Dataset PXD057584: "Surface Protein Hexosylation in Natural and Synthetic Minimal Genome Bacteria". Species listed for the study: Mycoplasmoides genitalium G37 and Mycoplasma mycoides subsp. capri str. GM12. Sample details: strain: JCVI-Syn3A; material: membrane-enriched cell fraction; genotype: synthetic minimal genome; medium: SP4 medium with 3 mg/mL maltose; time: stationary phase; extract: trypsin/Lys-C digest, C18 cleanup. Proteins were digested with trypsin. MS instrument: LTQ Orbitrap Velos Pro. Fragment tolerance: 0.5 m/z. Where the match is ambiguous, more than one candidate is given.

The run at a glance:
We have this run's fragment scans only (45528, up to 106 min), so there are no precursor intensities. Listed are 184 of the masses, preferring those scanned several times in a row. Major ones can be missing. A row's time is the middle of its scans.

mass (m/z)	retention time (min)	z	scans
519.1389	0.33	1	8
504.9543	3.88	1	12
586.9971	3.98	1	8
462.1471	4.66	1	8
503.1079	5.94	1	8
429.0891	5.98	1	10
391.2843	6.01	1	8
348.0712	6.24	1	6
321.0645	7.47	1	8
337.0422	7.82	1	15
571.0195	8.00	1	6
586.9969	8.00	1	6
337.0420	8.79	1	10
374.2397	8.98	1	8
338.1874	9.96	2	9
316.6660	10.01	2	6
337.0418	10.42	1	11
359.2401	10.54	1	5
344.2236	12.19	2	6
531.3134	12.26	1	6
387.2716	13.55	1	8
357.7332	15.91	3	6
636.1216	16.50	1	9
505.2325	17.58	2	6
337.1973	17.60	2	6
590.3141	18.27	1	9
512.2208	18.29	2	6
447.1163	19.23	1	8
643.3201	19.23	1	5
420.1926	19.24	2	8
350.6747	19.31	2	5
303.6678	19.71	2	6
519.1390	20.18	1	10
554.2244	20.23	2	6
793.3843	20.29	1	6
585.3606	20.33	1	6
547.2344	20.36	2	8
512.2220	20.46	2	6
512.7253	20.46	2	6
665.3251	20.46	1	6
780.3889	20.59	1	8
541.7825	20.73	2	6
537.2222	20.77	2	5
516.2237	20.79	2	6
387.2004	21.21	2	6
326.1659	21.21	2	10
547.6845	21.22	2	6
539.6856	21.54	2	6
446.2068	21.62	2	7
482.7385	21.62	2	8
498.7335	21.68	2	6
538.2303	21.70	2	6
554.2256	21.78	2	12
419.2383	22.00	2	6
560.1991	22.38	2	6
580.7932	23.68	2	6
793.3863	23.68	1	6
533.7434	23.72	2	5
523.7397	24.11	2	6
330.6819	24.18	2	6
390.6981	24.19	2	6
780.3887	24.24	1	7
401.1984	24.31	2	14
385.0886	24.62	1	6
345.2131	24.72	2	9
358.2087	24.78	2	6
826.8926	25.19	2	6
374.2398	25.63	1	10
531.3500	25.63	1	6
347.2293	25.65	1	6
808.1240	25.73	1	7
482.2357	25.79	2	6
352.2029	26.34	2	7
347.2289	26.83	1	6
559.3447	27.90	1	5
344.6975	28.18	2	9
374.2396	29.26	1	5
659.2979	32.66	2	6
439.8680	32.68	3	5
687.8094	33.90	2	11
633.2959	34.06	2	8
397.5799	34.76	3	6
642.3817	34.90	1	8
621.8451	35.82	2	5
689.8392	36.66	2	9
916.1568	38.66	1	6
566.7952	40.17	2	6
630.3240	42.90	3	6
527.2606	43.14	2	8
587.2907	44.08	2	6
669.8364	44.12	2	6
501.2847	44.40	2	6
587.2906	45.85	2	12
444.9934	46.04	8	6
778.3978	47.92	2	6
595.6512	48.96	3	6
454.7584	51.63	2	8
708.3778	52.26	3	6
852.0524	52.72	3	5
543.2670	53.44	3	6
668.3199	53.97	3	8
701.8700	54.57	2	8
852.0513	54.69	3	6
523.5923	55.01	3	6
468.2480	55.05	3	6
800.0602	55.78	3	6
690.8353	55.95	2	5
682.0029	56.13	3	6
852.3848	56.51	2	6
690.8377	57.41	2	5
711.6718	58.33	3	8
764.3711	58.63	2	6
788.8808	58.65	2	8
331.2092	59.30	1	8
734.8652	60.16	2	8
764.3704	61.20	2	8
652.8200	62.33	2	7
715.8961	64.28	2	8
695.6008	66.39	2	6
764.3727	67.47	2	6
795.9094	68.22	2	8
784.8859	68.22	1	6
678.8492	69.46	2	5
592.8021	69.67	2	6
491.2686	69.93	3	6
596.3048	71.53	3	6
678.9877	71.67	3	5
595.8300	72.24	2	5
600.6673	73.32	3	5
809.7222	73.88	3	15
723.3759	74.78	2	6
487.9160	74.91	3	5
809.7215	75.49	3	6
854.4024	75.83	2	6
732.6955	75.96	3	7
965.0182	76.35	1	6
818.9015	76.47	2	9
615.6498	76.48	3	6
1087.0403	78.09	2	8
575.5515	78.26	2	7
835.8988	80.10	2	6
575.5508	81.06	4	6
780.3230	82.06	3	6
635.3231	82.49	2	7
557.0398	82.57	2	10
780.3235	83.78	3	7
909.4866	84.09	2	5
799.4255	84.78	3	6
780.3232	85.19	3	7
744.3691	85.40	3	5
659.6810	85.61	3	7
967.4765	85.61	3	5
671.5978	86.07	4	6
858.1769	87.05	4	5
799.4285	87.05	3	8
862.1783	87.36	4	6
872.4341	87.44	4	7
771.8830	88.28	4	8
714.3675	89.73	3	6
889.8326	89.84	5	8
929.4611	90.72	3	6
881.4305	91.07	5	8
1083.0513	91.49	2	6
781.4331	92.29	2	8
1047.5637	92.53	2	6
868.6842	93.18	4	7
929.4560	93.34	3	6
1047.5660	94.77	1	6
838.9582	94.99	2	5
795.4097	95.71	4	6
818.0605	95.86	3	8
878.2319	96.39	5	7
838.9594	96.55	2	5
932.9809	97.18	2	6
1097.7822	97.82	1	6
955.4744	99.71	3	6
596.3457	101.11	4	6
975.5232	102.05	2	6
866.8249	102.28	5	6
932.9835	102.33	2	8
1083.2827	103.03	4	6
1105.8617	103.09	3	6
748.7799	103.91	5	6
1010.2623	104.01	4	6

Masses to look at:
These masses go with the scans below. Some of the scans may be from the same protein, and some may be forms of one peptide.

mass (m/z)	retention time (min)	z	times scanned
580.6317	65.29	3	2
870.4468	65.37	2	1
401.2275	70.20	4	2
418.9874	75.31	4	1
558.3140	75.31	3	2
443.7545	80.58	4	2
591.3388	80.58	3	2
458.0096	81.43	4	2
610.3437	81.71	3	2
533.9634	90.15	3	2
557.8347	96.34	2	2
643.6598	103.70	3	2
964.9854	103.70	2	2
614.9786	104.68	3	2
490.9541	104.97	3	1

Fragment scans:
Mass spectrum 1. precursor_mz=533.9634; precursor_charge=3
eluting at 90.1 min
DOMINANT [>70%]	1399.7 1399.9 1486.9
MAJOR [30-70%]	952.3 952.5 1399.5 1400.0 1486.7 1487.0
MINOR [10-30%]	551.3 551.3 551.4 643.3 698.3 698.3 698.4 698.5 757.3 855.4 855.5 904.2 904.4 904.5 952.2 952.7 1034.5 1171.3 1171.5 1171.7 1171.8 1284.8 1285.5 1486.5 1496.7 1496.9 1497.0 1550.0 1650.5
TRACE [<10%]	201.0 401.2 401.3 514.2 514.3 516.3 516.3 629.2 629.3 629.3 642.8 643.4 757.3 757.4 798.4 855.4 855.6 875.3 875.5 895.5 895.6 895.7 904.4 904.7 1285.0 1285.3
Labelled peaks:
y9^2+: 551.3
y10: 1171.7
y11: 1284.8
y11^2+: 643.3
y12: 1399.9
y13: 1486.9
b2: 201.0
b8: 855.5
a4: 401.3
Rank 1: LSDIAIEINHLSFK
Certainty: high, 90%
Other candidates: none in contention
Protein: Energy-coupling factor transporter ATP-binding protein EcfA1 (ecfA1, Q6MSQ1, Mycoplasma mycoides)

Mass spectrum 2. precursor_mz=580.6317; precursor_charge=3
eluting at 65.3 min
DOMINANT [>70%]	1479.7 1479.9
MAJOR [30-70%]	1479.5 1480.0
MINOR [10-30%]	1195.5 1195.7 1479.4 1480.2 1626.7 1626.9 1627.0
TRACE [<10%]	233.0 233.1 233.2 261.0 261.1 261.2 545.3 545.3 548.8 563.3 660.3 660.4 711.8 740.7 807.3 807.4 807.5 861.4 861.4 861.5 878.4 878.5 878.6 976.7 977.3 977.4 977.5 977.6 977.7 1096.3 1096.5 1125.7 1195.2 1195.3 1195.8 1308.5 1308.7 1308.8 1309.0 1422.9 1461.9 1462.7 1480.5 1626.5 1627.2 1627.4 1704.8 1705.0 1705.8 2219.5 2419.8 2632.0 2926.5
Labelled peaks:
y9: 1096.5
y9^2+: 548.8
y10: 1195.5
y11: 1308.7
y12: 1422.9
y12^2+: 711.8
y13: 1479.7
y13^2+: 740.7
y14: 1626.9
b2: 261.1
b5: 545.3
b10^2+: 563.3
y13-H2O: 1461.9
y13-NH3: 1462.7
a2: 233.1
Rank 1: IFGNIVNDHNIEQAR
Certainty: very high, 98%
Other candidates: none in contention
Protein: Energy-coupling factor transporter ATP-binding protein EcfA1 (ecfA1, Q6MSQ1, Mycoplasma mycoides)

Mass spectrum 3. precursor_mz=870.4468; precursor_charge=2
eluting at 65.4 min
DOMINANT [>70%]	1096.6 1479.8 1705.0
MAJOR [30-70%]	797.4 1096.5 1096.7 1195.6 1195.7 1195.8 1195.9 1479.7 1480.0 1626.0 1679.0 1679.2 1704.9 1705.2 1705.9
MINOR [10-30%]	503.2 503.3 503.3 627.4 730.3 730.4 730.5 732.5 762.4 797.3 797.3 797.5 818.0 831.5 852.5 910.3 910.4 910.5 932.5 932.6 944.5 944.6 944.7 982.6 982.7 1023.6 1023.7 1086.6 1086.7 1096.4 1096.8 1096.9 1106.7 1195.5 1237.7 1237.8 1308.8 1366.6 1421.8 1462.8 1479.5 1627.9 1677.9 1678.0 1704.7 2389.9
Same neutral mass as scan 2, at another charge and at about the same time. Shared peaks include scan 2's y9, y10, y11 and y13.
Labelled peaks:
y4: 503.3
y6: 730.5
y8: 982.7
y9: 1096.6
y10: 1195.7
y11: 1308.8
y13: 1479.8
b11: 1237.8
b12: 1366.6
y13-NH3: 1462.8
b6-NH3: 627.4
b10-H2O: 1106.7
Rank 1: IFGNIVNDHNIEQAR
Certainty: high, 90%
Other candidates: none in contention
Protein: Energy-coupling factor transporter ATP-binding protein EcfA1 (ecfA1, Q6MSQ1, Mycoplasma mycoides)

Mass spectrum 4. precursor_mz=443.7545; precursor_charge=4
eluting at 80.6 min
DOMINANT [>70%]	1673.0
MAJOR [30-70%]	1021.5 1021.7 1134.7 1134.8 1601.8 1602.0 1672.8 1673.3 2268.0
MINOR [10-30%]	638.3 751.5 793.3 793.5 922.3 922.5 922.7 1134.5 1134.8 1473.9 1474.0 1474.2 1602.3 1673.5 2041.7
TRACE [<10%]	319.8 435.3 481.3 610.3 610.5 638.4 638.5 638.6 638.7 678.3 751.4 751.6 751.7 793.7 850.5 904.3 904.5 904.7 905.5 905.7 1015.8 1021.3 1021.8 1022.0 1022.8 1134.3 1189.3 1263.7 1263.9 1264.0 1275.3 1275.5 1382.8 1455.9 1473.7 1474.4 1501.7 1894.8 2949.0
Labelled peaks:
y3: 435.3
y5: 678.3
y6: 793.5
y7: 922.5
y8: 1021.5
y9: 1134.7
y10: 1263.9
y12: 1474.0
y13: 1602.0
y14: 1673.0
b6: 638.3
b6^2+: 319.8
b7: 751.5
b8: 850.5
y7-H2O: 904.5
y12-H2O: 1455.9
a6: 610.5
Rank 1: VAKPLEIVEDKDFLR
Certainty: very high, 99%
Other candidates: none in contention
Protein: Energy-coupling factor transporter ATP-binding protein EcfA1 (ecfA1, Q6MSQ1, Mycoplasma mycoides)

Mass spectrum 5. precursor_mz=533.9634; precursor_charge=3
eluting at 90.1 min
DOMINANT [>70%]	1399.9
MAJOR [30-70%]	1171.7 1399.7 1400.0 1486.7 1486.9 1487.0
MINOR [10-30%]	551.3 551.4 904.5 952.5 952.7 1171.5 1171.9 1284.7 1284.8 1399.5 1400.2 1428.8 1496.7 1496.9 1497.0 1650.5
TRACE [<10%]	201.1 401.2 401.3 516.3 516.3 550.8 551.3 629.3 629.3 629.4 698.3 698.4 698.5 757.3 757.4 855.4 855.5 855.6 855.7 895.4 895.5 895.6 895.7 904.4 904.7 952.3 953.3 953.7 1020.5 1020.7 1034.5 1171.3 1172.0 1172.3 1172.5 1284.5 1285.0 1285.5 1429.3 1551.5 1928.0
Same precursor as scan 1 and at about the same time. Shared peaks include scan 1's b2, b8, y9^2+, y10, y11, y12 and y13.
Labelled peaks:
y9^2+: 551.3
y10: 1171.7
y11: 1284.8
y12: 1399.9
y13: 1486.9
b2: 201.1
b8: 855.5
b9-NH3: 952.5
a4: 401.3
Rank 1: LSDIAIEINHLSFK
Certainty: high, 90%
Other candidates: none in contention
Protein: Energy-coupling factor transporter ATP-binding protein EcfA1 (ecfA1, Q6MSQ1, Mycoplasma mycoides)

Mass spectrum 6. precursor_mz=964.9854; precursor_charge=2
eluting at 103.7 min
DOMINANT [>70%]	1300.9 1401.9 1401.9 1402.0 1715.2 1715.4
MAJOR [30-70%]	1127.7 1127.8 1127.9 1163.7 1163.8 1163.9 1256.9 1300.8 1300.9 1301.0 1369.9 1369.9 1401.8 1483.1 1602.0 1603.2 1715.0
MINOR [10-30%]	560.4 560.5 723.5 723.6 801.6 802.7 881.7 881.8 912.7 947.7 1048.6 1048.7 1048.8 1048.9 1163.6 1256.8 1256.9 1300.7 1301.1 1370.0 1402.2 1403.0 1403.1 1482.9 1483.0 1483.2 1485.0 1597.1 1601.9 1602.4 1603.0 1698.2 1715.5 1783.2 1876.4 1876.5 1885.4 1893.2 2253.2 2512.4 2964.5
Labelled peaks:
y5: 560.4
y7: 802.7
y9: 1048.9
y10: 1163.8
y11: 1300.9
y12: 1401.9
y14: 1602.0
y14^2+: 801.6
y15: 1715.2
b8: 881.8
b10: 1127.8
b11: 1256.9
b12: 1369.9
b13: 1483.1
b14: 1597.1
b16: 1783.2
y15-NH3: 1698.2
Rank 1: TILSITHDMDEILNADK
Certainty: very high, 99%
Other candidates: none in contention
Protein: Energy-coupling factor transporter ATP-binding protein EcfA1 (ecfA1, Q6MSQ1, Mycoplasma mycoides)

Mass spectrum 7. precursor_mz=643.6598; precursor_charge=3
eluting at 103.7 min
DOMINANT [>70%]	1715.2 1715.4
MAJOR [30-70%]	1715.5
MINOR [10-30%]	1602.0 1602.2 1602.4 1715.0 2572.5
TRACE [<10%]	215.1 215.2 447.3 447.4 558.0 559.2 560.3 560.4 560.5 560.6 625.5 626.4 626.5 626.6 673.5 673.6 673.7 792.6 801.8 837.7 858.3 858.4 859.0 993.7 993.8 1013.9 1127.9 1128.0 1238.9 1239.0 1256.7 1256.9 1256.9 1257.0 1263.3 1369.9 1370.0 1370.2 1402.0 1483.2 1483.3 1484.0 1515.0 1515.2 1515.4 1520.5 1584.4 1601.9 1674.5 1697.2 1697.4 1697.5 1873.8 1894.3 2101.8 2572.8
The same neutral mass as scan 6, in a different charge state and at about the same time. Recurring here: scan 6's b11, b12, b13, y5, y12, y14, y14^2+ and y15.
Labelled peaks:
y4: 447.3
y5: 560.4
y6: 673.6
y12: 1402.0
y13: 1515.2
y14: 1602.2
y14^2+: 801.8
y15: 1715.2
y15^2+: 858.3
b10: 1127.9
b11: 1256.9
b12: 1370.0
b13: 1483.2
y15-H2O: 1697.2
b11-H2O: 1238.9
Rank 1: TILSITHDMDEILNADK
Certainty: high, 90%
Other candidates: none in contention
Protein: Energy-coupling factor transporter ATP-binding protein EcfA1 (ecfA1, Q6MSQ1, Mycoplasma mycoides)

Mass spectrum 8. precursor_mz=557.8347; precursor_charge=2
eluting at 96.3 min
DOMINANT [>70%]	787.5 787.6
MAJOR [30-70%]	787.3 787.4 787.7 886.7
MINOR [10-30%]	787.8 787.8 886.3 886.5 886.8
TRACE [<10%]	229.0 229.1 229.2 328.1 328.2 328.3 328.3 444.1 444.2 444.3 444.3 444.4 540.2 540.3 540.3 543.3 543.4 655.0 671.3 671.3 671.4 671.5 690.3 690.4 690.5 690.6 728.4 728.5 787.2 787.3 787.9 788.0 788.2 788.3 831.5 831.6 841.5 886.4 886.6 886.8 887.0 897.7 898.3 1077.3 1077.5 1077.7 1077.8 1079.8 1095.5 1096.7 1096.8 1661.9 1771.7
Labelled peaks:
y4: 444.3
y5: 543.3
y6: 690.4
y7: 787.5
y8: 886.7
b2: 229.1
b3: 328.2
b6: 671.4
b7: 728.4
b8: 841.5
Rank 1: LDVPFVGLVR
Certainty: very high, 99%
Other candidates: none in contention
Protein: Energy-coupling factor transporter ATP-binding protein EcfA1 (ecfA1, Q6MSQ1, Mycoplasma mycoides)

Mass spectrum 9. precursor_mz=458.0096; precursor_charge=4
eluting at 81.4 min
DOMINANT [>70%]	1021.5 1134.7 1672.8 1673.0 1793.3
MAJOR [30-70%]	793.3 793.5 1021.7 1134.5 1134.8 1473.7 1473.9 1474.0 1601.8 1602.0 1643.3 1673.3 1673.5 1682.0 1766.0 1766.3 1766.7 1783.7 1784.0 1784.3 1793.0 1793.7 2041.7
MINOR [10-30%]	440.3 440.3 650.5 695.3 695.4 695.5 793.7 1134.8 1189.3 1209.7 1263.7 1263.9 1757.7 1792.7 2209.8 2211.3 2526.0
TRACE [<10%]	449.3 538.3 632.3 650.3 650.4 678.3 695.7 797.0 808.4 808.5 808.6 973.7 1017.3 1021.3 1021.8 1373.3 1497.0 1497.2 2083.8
Compared with scan 4, this peptide measures about 57.02 Da heavier. Recurring here: scan 4's y6, y8, y9, y10, y12, y13 and y14. Moved by the same mass: scan 4's b6 to 695.5, b7 to 808.5.
Labelled peaks:
y6: 793.5
y8: 1021.5
y9: 1134.7
y10: 1263.7
y12: 1473.9
y13: 1602.0
y14: 1673.0
b6: 695.5
b7: 808.5
a5: 538.3
Rank 1: [Carbamidomethyl]-VAKPLEIVEDKDFLR
Certainty: moderate, 75%
Other candidates: other [very low, 25%]
Protein: Energy-coupling factor transporter ATP-binding protein EcfA1 (ecfA1, Q6MSQ1, Mycoplasma mycoides), if the peptide is right

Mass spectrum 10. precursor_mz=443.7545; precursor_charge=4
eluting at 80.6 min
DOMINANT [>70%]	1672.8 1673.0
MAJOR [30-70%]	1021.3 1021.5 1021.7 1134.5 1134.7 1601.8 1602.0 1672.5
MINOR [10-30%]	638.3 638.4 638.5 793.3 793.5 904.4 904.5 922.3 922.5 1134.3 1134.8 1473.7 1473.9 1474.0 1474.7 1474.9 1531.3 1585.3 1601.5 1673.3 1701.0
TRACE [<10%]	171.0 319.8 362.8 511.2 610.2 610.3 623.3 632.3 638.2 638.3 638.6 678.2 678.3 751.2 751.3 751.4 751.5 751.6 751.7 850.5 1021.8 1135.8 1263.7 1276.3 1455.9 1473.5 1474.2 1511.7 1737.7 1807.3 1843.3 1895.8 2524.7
The same precursor as scan 4 and at about the same time. Recurring here: that scan's y6, y7, y8, y9, y10, y12, y13 and y14.
Labelled peaks:
y5: 678.3
y6: 793.5
y7: 922.3
y8: 1021.5
y8^2+: 511.2
y9: 1134.5
y10: 1263.7
y10^2+: 632.3
y12: 1473.9
y13: 1601.8
y14: 1672.8
b2: 171.0
b6: 638.3
b6^2+: 319.8
b7: 751.5
b8: 850.5
y7-H2O: 904.4
y10-H2O^2+: 623.3
y12-H2O: 1455.9
a6: 610.3
Rank 1: VAKPLEIVEDKDFLR
Certainty: very high, 99%
Other candidates: none in contention
Protein: Energy-coupling factor transporter ATP-binding protein EcfA1 (ecfA1, Q6MSQ1, Mycoplasma mycoides)

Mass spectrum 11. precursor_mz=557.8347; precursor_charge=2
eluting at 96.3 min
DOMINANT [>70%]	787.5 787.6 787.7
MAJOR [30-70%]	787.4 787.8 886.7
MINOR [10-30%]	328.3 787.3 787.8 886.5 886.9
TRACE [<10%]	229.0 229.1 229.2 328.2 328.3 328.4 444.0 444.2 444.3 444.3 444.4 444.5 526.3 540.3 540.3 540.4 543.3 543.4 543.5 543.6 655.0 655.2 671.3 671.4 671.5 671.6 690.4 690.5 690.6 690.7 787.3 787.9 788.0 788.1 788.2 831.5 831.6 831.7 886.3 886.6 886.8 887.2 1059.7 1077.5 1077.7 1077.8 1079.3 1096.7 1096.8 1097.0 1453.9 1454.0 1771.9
Same precursor as scan 8 and at about the same time. The peaks in common include that scan's b2, b3, b6, y4, y5, y6, y7 and y8.
Labelled peaks:
y4: 444.3
y5: 543.4
y6: 690.5
y7: 787.7
y8: 886.7
y8^2+: 444.0
b2: 229.1
b3: 328.3
b6: 671.5
Rank 1: LDVPFVGLVR
Certainty: very high, 99%
Other candidates: none in contention
Protein: Energy-coupling factor transporter ATP-binding protein EcfA1 (ecfA1, Q6MSQ1, Mycoplasma mycoides)

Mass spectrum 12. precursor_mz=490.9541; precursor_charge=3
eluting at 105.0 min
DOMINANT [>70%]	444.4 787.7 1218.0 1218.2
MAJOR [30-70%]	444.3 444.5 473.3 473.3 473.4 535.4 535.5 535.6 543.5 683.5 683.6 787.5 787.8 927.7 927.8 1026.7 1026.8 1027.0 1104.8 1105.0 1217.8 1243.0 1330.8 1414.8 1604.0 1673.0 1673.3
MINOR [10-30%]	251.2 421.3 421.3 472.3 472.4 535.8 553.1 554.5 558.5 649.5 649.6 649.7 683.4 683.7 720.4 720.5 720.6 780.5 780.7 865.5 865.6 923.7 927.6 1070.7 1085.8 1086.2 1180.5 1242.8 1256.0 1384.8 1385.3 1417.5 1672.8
Labelled peaks: no assignments
Rank 1: unassigned

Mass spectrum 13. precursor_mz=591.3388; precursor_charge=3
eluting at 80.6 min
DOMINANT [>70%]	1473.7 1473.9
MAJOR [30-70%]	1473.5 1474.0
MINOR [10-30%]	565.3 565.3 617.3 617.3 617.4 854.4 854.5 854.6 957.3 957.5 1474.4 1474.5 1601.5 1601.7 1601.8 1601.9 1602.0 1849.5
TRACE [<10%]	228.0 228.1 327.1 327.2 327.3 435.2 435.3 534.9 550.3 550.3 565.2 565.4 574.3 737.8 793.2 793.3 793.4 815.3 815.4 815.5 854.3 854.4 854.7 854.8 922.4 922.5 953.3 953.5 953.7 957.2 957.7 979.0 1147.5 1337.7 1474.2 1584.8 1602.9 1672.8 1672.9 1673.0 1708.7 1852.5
The same neutral mass as scan 4, in a different charge state and at about the same time. Recurring here: that scan's y3, y6, y7, y12, y13 and y14.
Labelled peaks:
y3: 435.3
y4: 550.3
y6: 793.3
y7: 922.4
y12: 1473.9
y13: 1601.5
y14: 1672.8
b12: 1337.7
y13-NH3: 1584.8
Rank 1: VAKPLEIVEDKDFLR
Certainty: high, 90%
Other candidates: none in contention
Protein: Energy-coupling factor transporter ATP-binding protein EcfA1 (ecfA1, Q6MSQ1, Mycoplasma mycoides)

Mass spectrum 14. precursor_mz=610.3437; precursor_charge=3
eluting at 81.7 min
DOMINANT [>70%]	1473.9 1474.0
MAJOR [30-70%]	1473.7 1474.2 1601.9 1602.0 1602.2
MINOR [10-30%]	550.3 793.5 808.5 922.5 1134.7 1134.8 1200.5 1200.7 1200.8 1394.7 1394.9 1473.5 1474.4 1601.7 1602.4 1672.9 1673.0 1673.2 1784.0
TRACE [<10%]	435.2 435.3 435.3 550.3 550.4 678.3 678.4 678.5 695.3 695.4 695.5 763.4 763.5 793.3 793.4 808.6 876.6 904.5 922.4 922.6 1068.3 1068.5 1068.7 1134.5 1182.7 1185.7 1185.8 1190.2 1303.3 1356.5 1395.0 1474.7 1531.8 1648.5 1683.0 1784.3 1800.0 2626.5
Relative to scan 13, this peptide measures about 57.01 Da heavier. The peaks in common include scan 13's y3, y4, y6, y7, y12, y13 and y14. Shifted by that mass: that scan's b12 to 1394.9.
Labelled peaks:
y3: 435.3
y4: 550.3
y6: 793.5
y7: 922.5
y9: 1134.7
y12: 1473.9
y13: 1602.0
y14: 1673.0
b6: 695.4
b7: 808.5
b12: 1394.9
y7-H2O: 904.5
Rank 1: [Carbamidomethyl]-VAKPLEIVEDKDFLR
Certainty: moderate, 70%
Other candidates: VAKPLE[Carbamidomethyl]IVEDKDFLR [very low, 5%]; VAK[Carbamidomethyl]PLEIVEDKDFLR [very low, 5%]; other [very low, 20%]
The site of the modification is ambiguous.
Protein: Energy-coupling factor transporter ATP-binding protein EcfA1 (ecfA1, Q6MSQ1, Mycoplasma mycoides)

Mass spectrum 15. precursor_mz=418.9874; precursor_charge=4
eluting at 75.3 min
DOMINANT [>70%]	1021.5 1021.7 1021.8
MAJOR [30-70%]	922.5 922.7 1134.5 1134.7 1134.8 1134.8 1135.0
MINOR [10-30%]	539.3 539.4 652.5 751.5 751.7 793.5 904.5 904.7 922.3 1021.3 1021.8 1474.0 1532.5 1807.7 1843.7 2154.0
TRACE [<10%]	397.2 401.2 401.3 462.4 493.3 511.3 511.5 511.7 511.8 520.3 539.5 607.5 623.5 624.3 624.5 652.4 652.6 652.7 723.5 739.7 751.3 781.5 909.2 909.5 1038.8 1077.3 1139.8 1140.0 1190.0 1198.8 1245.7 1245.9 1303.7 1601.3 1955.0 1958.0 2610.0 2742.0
Against scan 4, the neutral mass is about 99.07 Da lighter. Recurring here: scan 4's y6, y7, y8, y9 and y12. Moved by the same mass: scan 4's b6 to 539.3 (b5 here), b7 to 652.5 (b6 here), b8 to 751.5 (b7 here).
Labelled peaks:
y6: 793.5
y6^2+: 397.2
y7: 922.5
y8: 1021.7
y8^2+: 511.8
y9: 1134.8
y12: 1474.0
b5: 539.3
b6: 652.5
b7: 751.5
y7-H2O: 904.7
y10-H2O: 1245.9
y10-H2O^2+: 623.5
Rank 1: AKPLEIVEDKDFLR
Certainty: moderate, 75%
Other candidates: other [very low, 25%]
Protein: Energy-coupling factor transporter ATP-binding protein EcfA1 (ecfA1, Q6MSQ1, Mycoplasma mycoides), if the peptide is right

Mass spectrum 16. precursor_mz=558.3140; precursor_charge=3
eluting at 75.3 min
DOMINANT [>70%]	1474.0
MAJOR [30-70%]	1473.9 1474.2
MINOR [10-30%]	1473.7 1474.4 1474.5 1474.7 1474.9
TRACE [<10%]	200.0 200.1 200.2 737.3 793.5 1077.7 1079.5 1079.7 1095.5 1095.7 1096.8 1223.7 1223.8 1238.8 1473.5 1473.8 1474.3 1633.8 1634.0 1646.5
Labelled peaks:
y6: 793.5
y12: 1474.0
b2: 200.1
b11: 1238.8
a10: 1095.7
Rank 1: AKPLEIVEDKDFLR
Certainty: very low, 25%
Other candidates: other [moderate, 75%]
Protein: Energy-coupling factor transporter ATP-binding protein EcfA1 (ecfA1, Q6MSQ1, Mycoplasma mycoides), if the peptide is right

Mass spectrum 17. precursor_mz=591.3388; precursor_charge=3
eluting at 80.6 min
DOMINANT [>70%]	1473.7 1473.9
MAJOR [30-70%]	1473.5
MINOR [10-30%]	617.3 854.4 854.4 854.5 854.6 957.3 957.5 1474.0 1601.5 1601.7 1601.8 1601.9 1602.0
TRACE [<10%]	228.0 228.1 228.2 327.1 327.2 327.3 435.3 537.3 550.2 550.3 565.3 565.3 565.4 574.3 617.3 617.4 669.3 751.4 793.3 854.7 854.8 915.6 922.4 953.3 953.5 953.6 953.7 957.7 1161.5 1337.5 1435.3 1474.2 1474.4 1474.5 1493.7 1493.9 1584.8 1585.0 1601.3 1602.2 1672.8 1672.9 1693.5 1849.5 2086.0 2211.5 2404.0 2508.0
The same precursor as scan 13 and at about the same time. Shared peaks include scan 13's b12, y3, y4, y6, y7, y12 and y14.
Labelled peaks:
y3: 435.3
y4: 550.3
y6: 793.3
y7: 922.4
y12: 1473.7
y13: 1602.0
y14: 1672.9
b7: 751.4
b12: 1337.5
b12^2+: 669.3
y13-NH3: 1584.8
Rank 1: VAKPLEIVEDKDFLR
Certainty: high, 95%
Other candidates: none in contention
Protein: Energy-coupling factor transporter ATP-binding protein EcfA1 (ecfA1, Q6MSQ1, Mycoplasma mycoides)

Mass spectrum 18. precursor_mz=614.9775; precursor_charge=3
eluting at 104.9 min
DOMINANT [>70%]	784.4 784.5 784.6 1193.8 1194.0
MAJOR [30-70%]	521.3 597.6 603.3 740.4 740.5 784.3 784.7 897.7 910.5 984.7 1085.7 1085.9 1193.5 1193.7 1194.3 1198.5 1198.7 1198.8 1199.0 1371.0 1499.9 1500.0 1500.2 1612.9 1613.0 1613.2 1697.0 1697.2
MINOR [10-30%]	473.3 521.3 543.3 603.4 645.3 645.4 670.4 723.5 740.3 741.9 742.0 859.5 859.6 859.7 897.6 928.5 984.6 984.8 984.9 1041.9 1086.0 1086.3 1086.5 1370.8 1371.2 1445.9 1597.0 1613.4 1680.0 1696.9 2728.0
Labelled peaks:
y5: 670.4
y6: 784.5
y7: 897.7
y8: 984.7
y9: 1085.7
y9^2+: 543.3
y10: 1198.7
y12: 1371.0
y13: 1500.0
y14: 1613.0
b4: 473.3
b6: 645.3
b8: 859.5
b15: 1697.2
b7-H2O: 740.4
b9-H2O: 928.5
b10-H2O^2+: 521.3
b15-NH3: 1680.0
Rank 1: DDLEATITSLNNYFVK
Certainty: very high, 99%
Other candidates: none in contention
Protein: Energy-coupling factor transporter ATP-binding protein EcfA1 (ecfA1, Q6MSQ1, Mycoplasma mycoides)

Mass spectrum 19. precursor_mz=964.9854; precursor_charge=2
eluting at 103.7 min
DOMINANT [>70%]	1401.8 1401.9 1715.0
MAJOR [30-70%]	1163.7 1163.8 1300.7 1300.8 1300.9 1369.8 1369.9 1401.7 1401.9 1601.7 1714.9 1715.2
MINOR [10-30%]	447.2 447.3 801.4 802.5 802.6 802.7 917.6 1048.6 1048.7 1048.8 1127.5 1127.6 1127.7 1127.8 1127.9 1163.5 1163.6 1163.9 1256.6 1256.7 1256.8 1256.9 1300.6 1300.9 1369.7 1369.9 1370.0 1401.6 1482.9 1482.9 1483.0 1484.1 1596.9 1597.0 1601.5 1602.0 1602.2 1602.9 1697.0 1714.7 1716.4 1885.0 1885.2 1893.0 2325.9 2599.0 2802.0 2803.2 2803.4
The same precursor as scan 6 and at about the same time. Shared peaks include that scan's y7, y9, y10, y11, y12, y14, y14^2+ and y15.
Labelled peaks:
y4: 447.2
y7: 802.7
y8: 917.6
y9: 1048.7
y10: 1163.7
y11: 1300.8
y12: 1401.8
y14: 1601.7
y14^2+: 801.4
y15: 1715.0
b10: 1127.6
b11: 1256.8
b12: 1369.9
b13: 1482.9
b14: 1597.0
y15-H2O: 1697.0
Rank 1: TILSITHDMDEILNADK
Certainty: high, 90%
Other candidates: none in contention
Protein: Energy-coupling factor transporter ATP-binding protein EcfA1 (ecfA1, Q6MSQ1, Mycoplasma mycoides)

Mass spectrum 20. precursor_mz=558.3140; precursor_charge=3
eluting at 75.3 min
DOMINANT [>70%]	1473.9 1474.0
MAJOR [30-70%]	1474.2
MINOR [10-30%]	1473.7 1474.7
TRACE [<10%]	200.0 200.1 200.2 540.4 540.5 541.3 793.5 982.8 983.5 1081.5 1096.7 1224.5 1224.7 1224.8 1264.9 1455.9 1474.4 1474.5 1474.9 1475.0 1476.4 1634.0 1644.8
Labelled peaks: no assignments
Rank 1: unassigned

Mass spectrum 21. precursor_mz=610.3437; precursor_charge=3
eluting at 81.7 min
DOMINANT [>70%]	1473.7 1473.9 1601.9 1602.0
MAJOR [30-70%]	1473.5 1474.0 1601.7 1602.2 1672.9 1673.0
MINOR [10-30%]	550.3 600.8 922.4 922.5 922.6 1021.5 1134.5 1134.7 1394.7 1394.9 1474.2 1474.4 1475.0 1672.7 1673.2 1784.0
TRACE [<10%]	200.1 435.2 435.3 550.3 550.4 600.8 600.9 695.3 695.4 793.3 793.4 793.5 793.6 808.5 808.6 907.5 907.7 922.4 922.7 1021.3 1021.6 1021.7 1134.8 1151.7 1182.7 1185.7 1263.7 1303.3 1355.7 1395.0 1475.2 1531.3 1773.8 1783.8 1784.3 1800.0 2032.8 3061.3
Against scan 13, the neutral mass is about 57.01 Da heavier. Recurring here: that scan's y4, y6, y7, y12, y13 and y14. Moved by the same mass: that scan's b12 to 1394.9.
Labelled peaks:
y4: 550.3
y6: 793.5
y7: 922.5
y8: 1021.5
y9: 1134.7
y10: 1263.7
y12: 1473.9
y13: 1601.9
y14: 1673.0
b6: 695.3
b7: 808.5
b8: 907.5
b10: 1151.7
b12: 1394.9
a2: 200.1
Rank 1: [Carbamidomethyl]-VAKPLEIVEDKDFLR
Certainty: moderate, 75%
Other candidates: VAK[Carbamidomethyl]PLEIVEDKDFLR [very low, 5%]; other [very low, 20%]
The site of the modification is ambiguous.
Protein: Energy-coupling factor transporter ATP-binding protein EcfA1 (ecfA1, Q6MSQ1, Mycoplasma mycoides), if the peptide is right

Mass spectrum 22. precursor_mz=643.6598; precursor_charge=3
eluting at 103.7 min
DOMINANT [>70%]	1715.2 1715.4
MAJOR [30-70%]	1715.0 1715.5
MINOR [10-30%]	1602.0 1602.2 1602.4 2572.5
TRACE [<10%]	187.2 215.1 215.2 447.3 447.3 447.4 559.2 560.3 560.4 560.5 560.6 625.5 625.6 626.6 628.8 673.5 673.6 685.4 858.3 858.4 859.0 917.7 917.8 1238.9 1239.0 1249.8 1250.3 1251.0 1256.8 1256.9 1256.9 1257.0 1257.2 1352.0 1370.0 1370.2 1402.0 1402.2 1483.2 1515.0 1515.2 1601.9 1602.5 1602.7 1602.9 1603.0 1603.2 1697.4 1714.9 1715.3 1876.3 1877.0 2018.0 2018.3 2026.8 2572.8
Same precursor as scan 7 and at about the same time. Recurring here: scan 7's y4, y5, y6, y12, y13, y14, y15 and y15^2+.
Labelled peaks:
y4: 447.3
y5: 560.5
y6: 673.6
y8: 917.7
y12: 1402.0
y13: 1515.2
y14: 1602.2
y15: 1715.2
y15^2+: 858.3
b11: 1256.9
b12: 1370.0
b12^2+: 685.4
b13: 1483.2
b11-H2O: 1238.9
b12-H2O: 1352.0
Rank 1: TILSITHDMDEILNADK
Certainty: high, 90%
Other candidates: none in contention
Protein: Energy-coupling factor transporter ATP-binding protein EcfA1 (ecfA1, Q6MSQ1, Mycoplasma mycoides)

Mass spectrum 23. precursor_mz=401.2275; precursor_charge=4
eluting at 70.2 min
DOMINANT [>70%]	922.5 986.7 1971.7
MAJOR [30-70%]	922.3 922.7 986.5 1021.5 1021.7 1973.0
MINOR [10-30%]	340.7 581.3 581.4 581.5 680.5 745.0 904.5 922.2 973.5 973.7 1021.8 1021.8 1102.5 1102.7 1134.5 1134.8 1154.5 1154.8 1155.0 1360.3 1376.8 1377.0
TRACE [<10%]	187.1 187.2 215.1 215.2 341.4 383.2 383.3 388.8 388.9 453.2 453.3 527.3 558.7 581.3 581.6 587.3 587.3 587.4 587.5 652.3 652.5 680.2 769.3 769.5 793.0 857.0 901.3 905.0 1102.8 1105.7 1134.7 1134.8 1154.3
Labelled peaks: no assignments
Rank 1: not identified

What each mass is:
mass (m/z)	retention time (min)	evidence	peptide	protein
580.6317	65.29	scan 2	IFGNIVNDHNIEQAR	ecfA1
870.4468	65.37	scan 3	IFGNIVNDHNIEQAR	ecfA1
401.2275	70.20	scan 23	unknown	-
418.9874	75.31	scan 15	AKPLEIVEDKDFLR (uncertain)	ecfA1, if the peptide is right
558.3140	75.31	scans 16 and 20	AKPLEIVEDKDFLR (only a guess)	ecfA1, if the peptide is right
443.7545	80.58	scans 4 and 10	VAKPLEIVEDKDFLR	ecfA1
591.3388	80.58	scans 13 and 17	VAKPLEIVEDKDFLR	ecfA1
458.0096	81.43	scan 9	[Carbamidomethyl]-VAKPLEIVEDKDFLR (uncertain)	ecfA1, if the peptide is right
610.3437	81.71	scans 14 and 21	[Carbamidomethyl]-VAKPLEIVEDKDFLR (uncertain)	ecfA1, if the peptide is right
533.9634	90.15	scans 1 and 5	LSDIAIEINHLSFK	ecfA1
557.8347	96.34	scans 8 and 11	LDVPFVGLVR	ecfA1
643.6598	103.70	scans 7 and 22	TILSITHDMDEILNADK	ecfA1
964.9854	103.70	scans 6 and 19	TILSITHDMDEILNADK	ecfA1
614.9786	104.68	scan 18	DDLEATITSLNNYFVK	ecfA1
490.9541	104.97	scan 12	unknown	-

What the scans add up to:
- Scans 1, 2, 3, 4, 5, 6, 7, 8, 10, 11, 13, 14, 17, 18, 19 and 22: 6 peptides of Energy-coupling factor transporter ATP-binding protein EcfA1 (ecfA1, Q6MSQ1, Mycoplasma mycoides). These scans cover residues 18-33, 135-148, 200-214, 327-343, 355-369 and 373-382 of its 408 residues. Scans 9, 15, 16 and 21 may belong here too.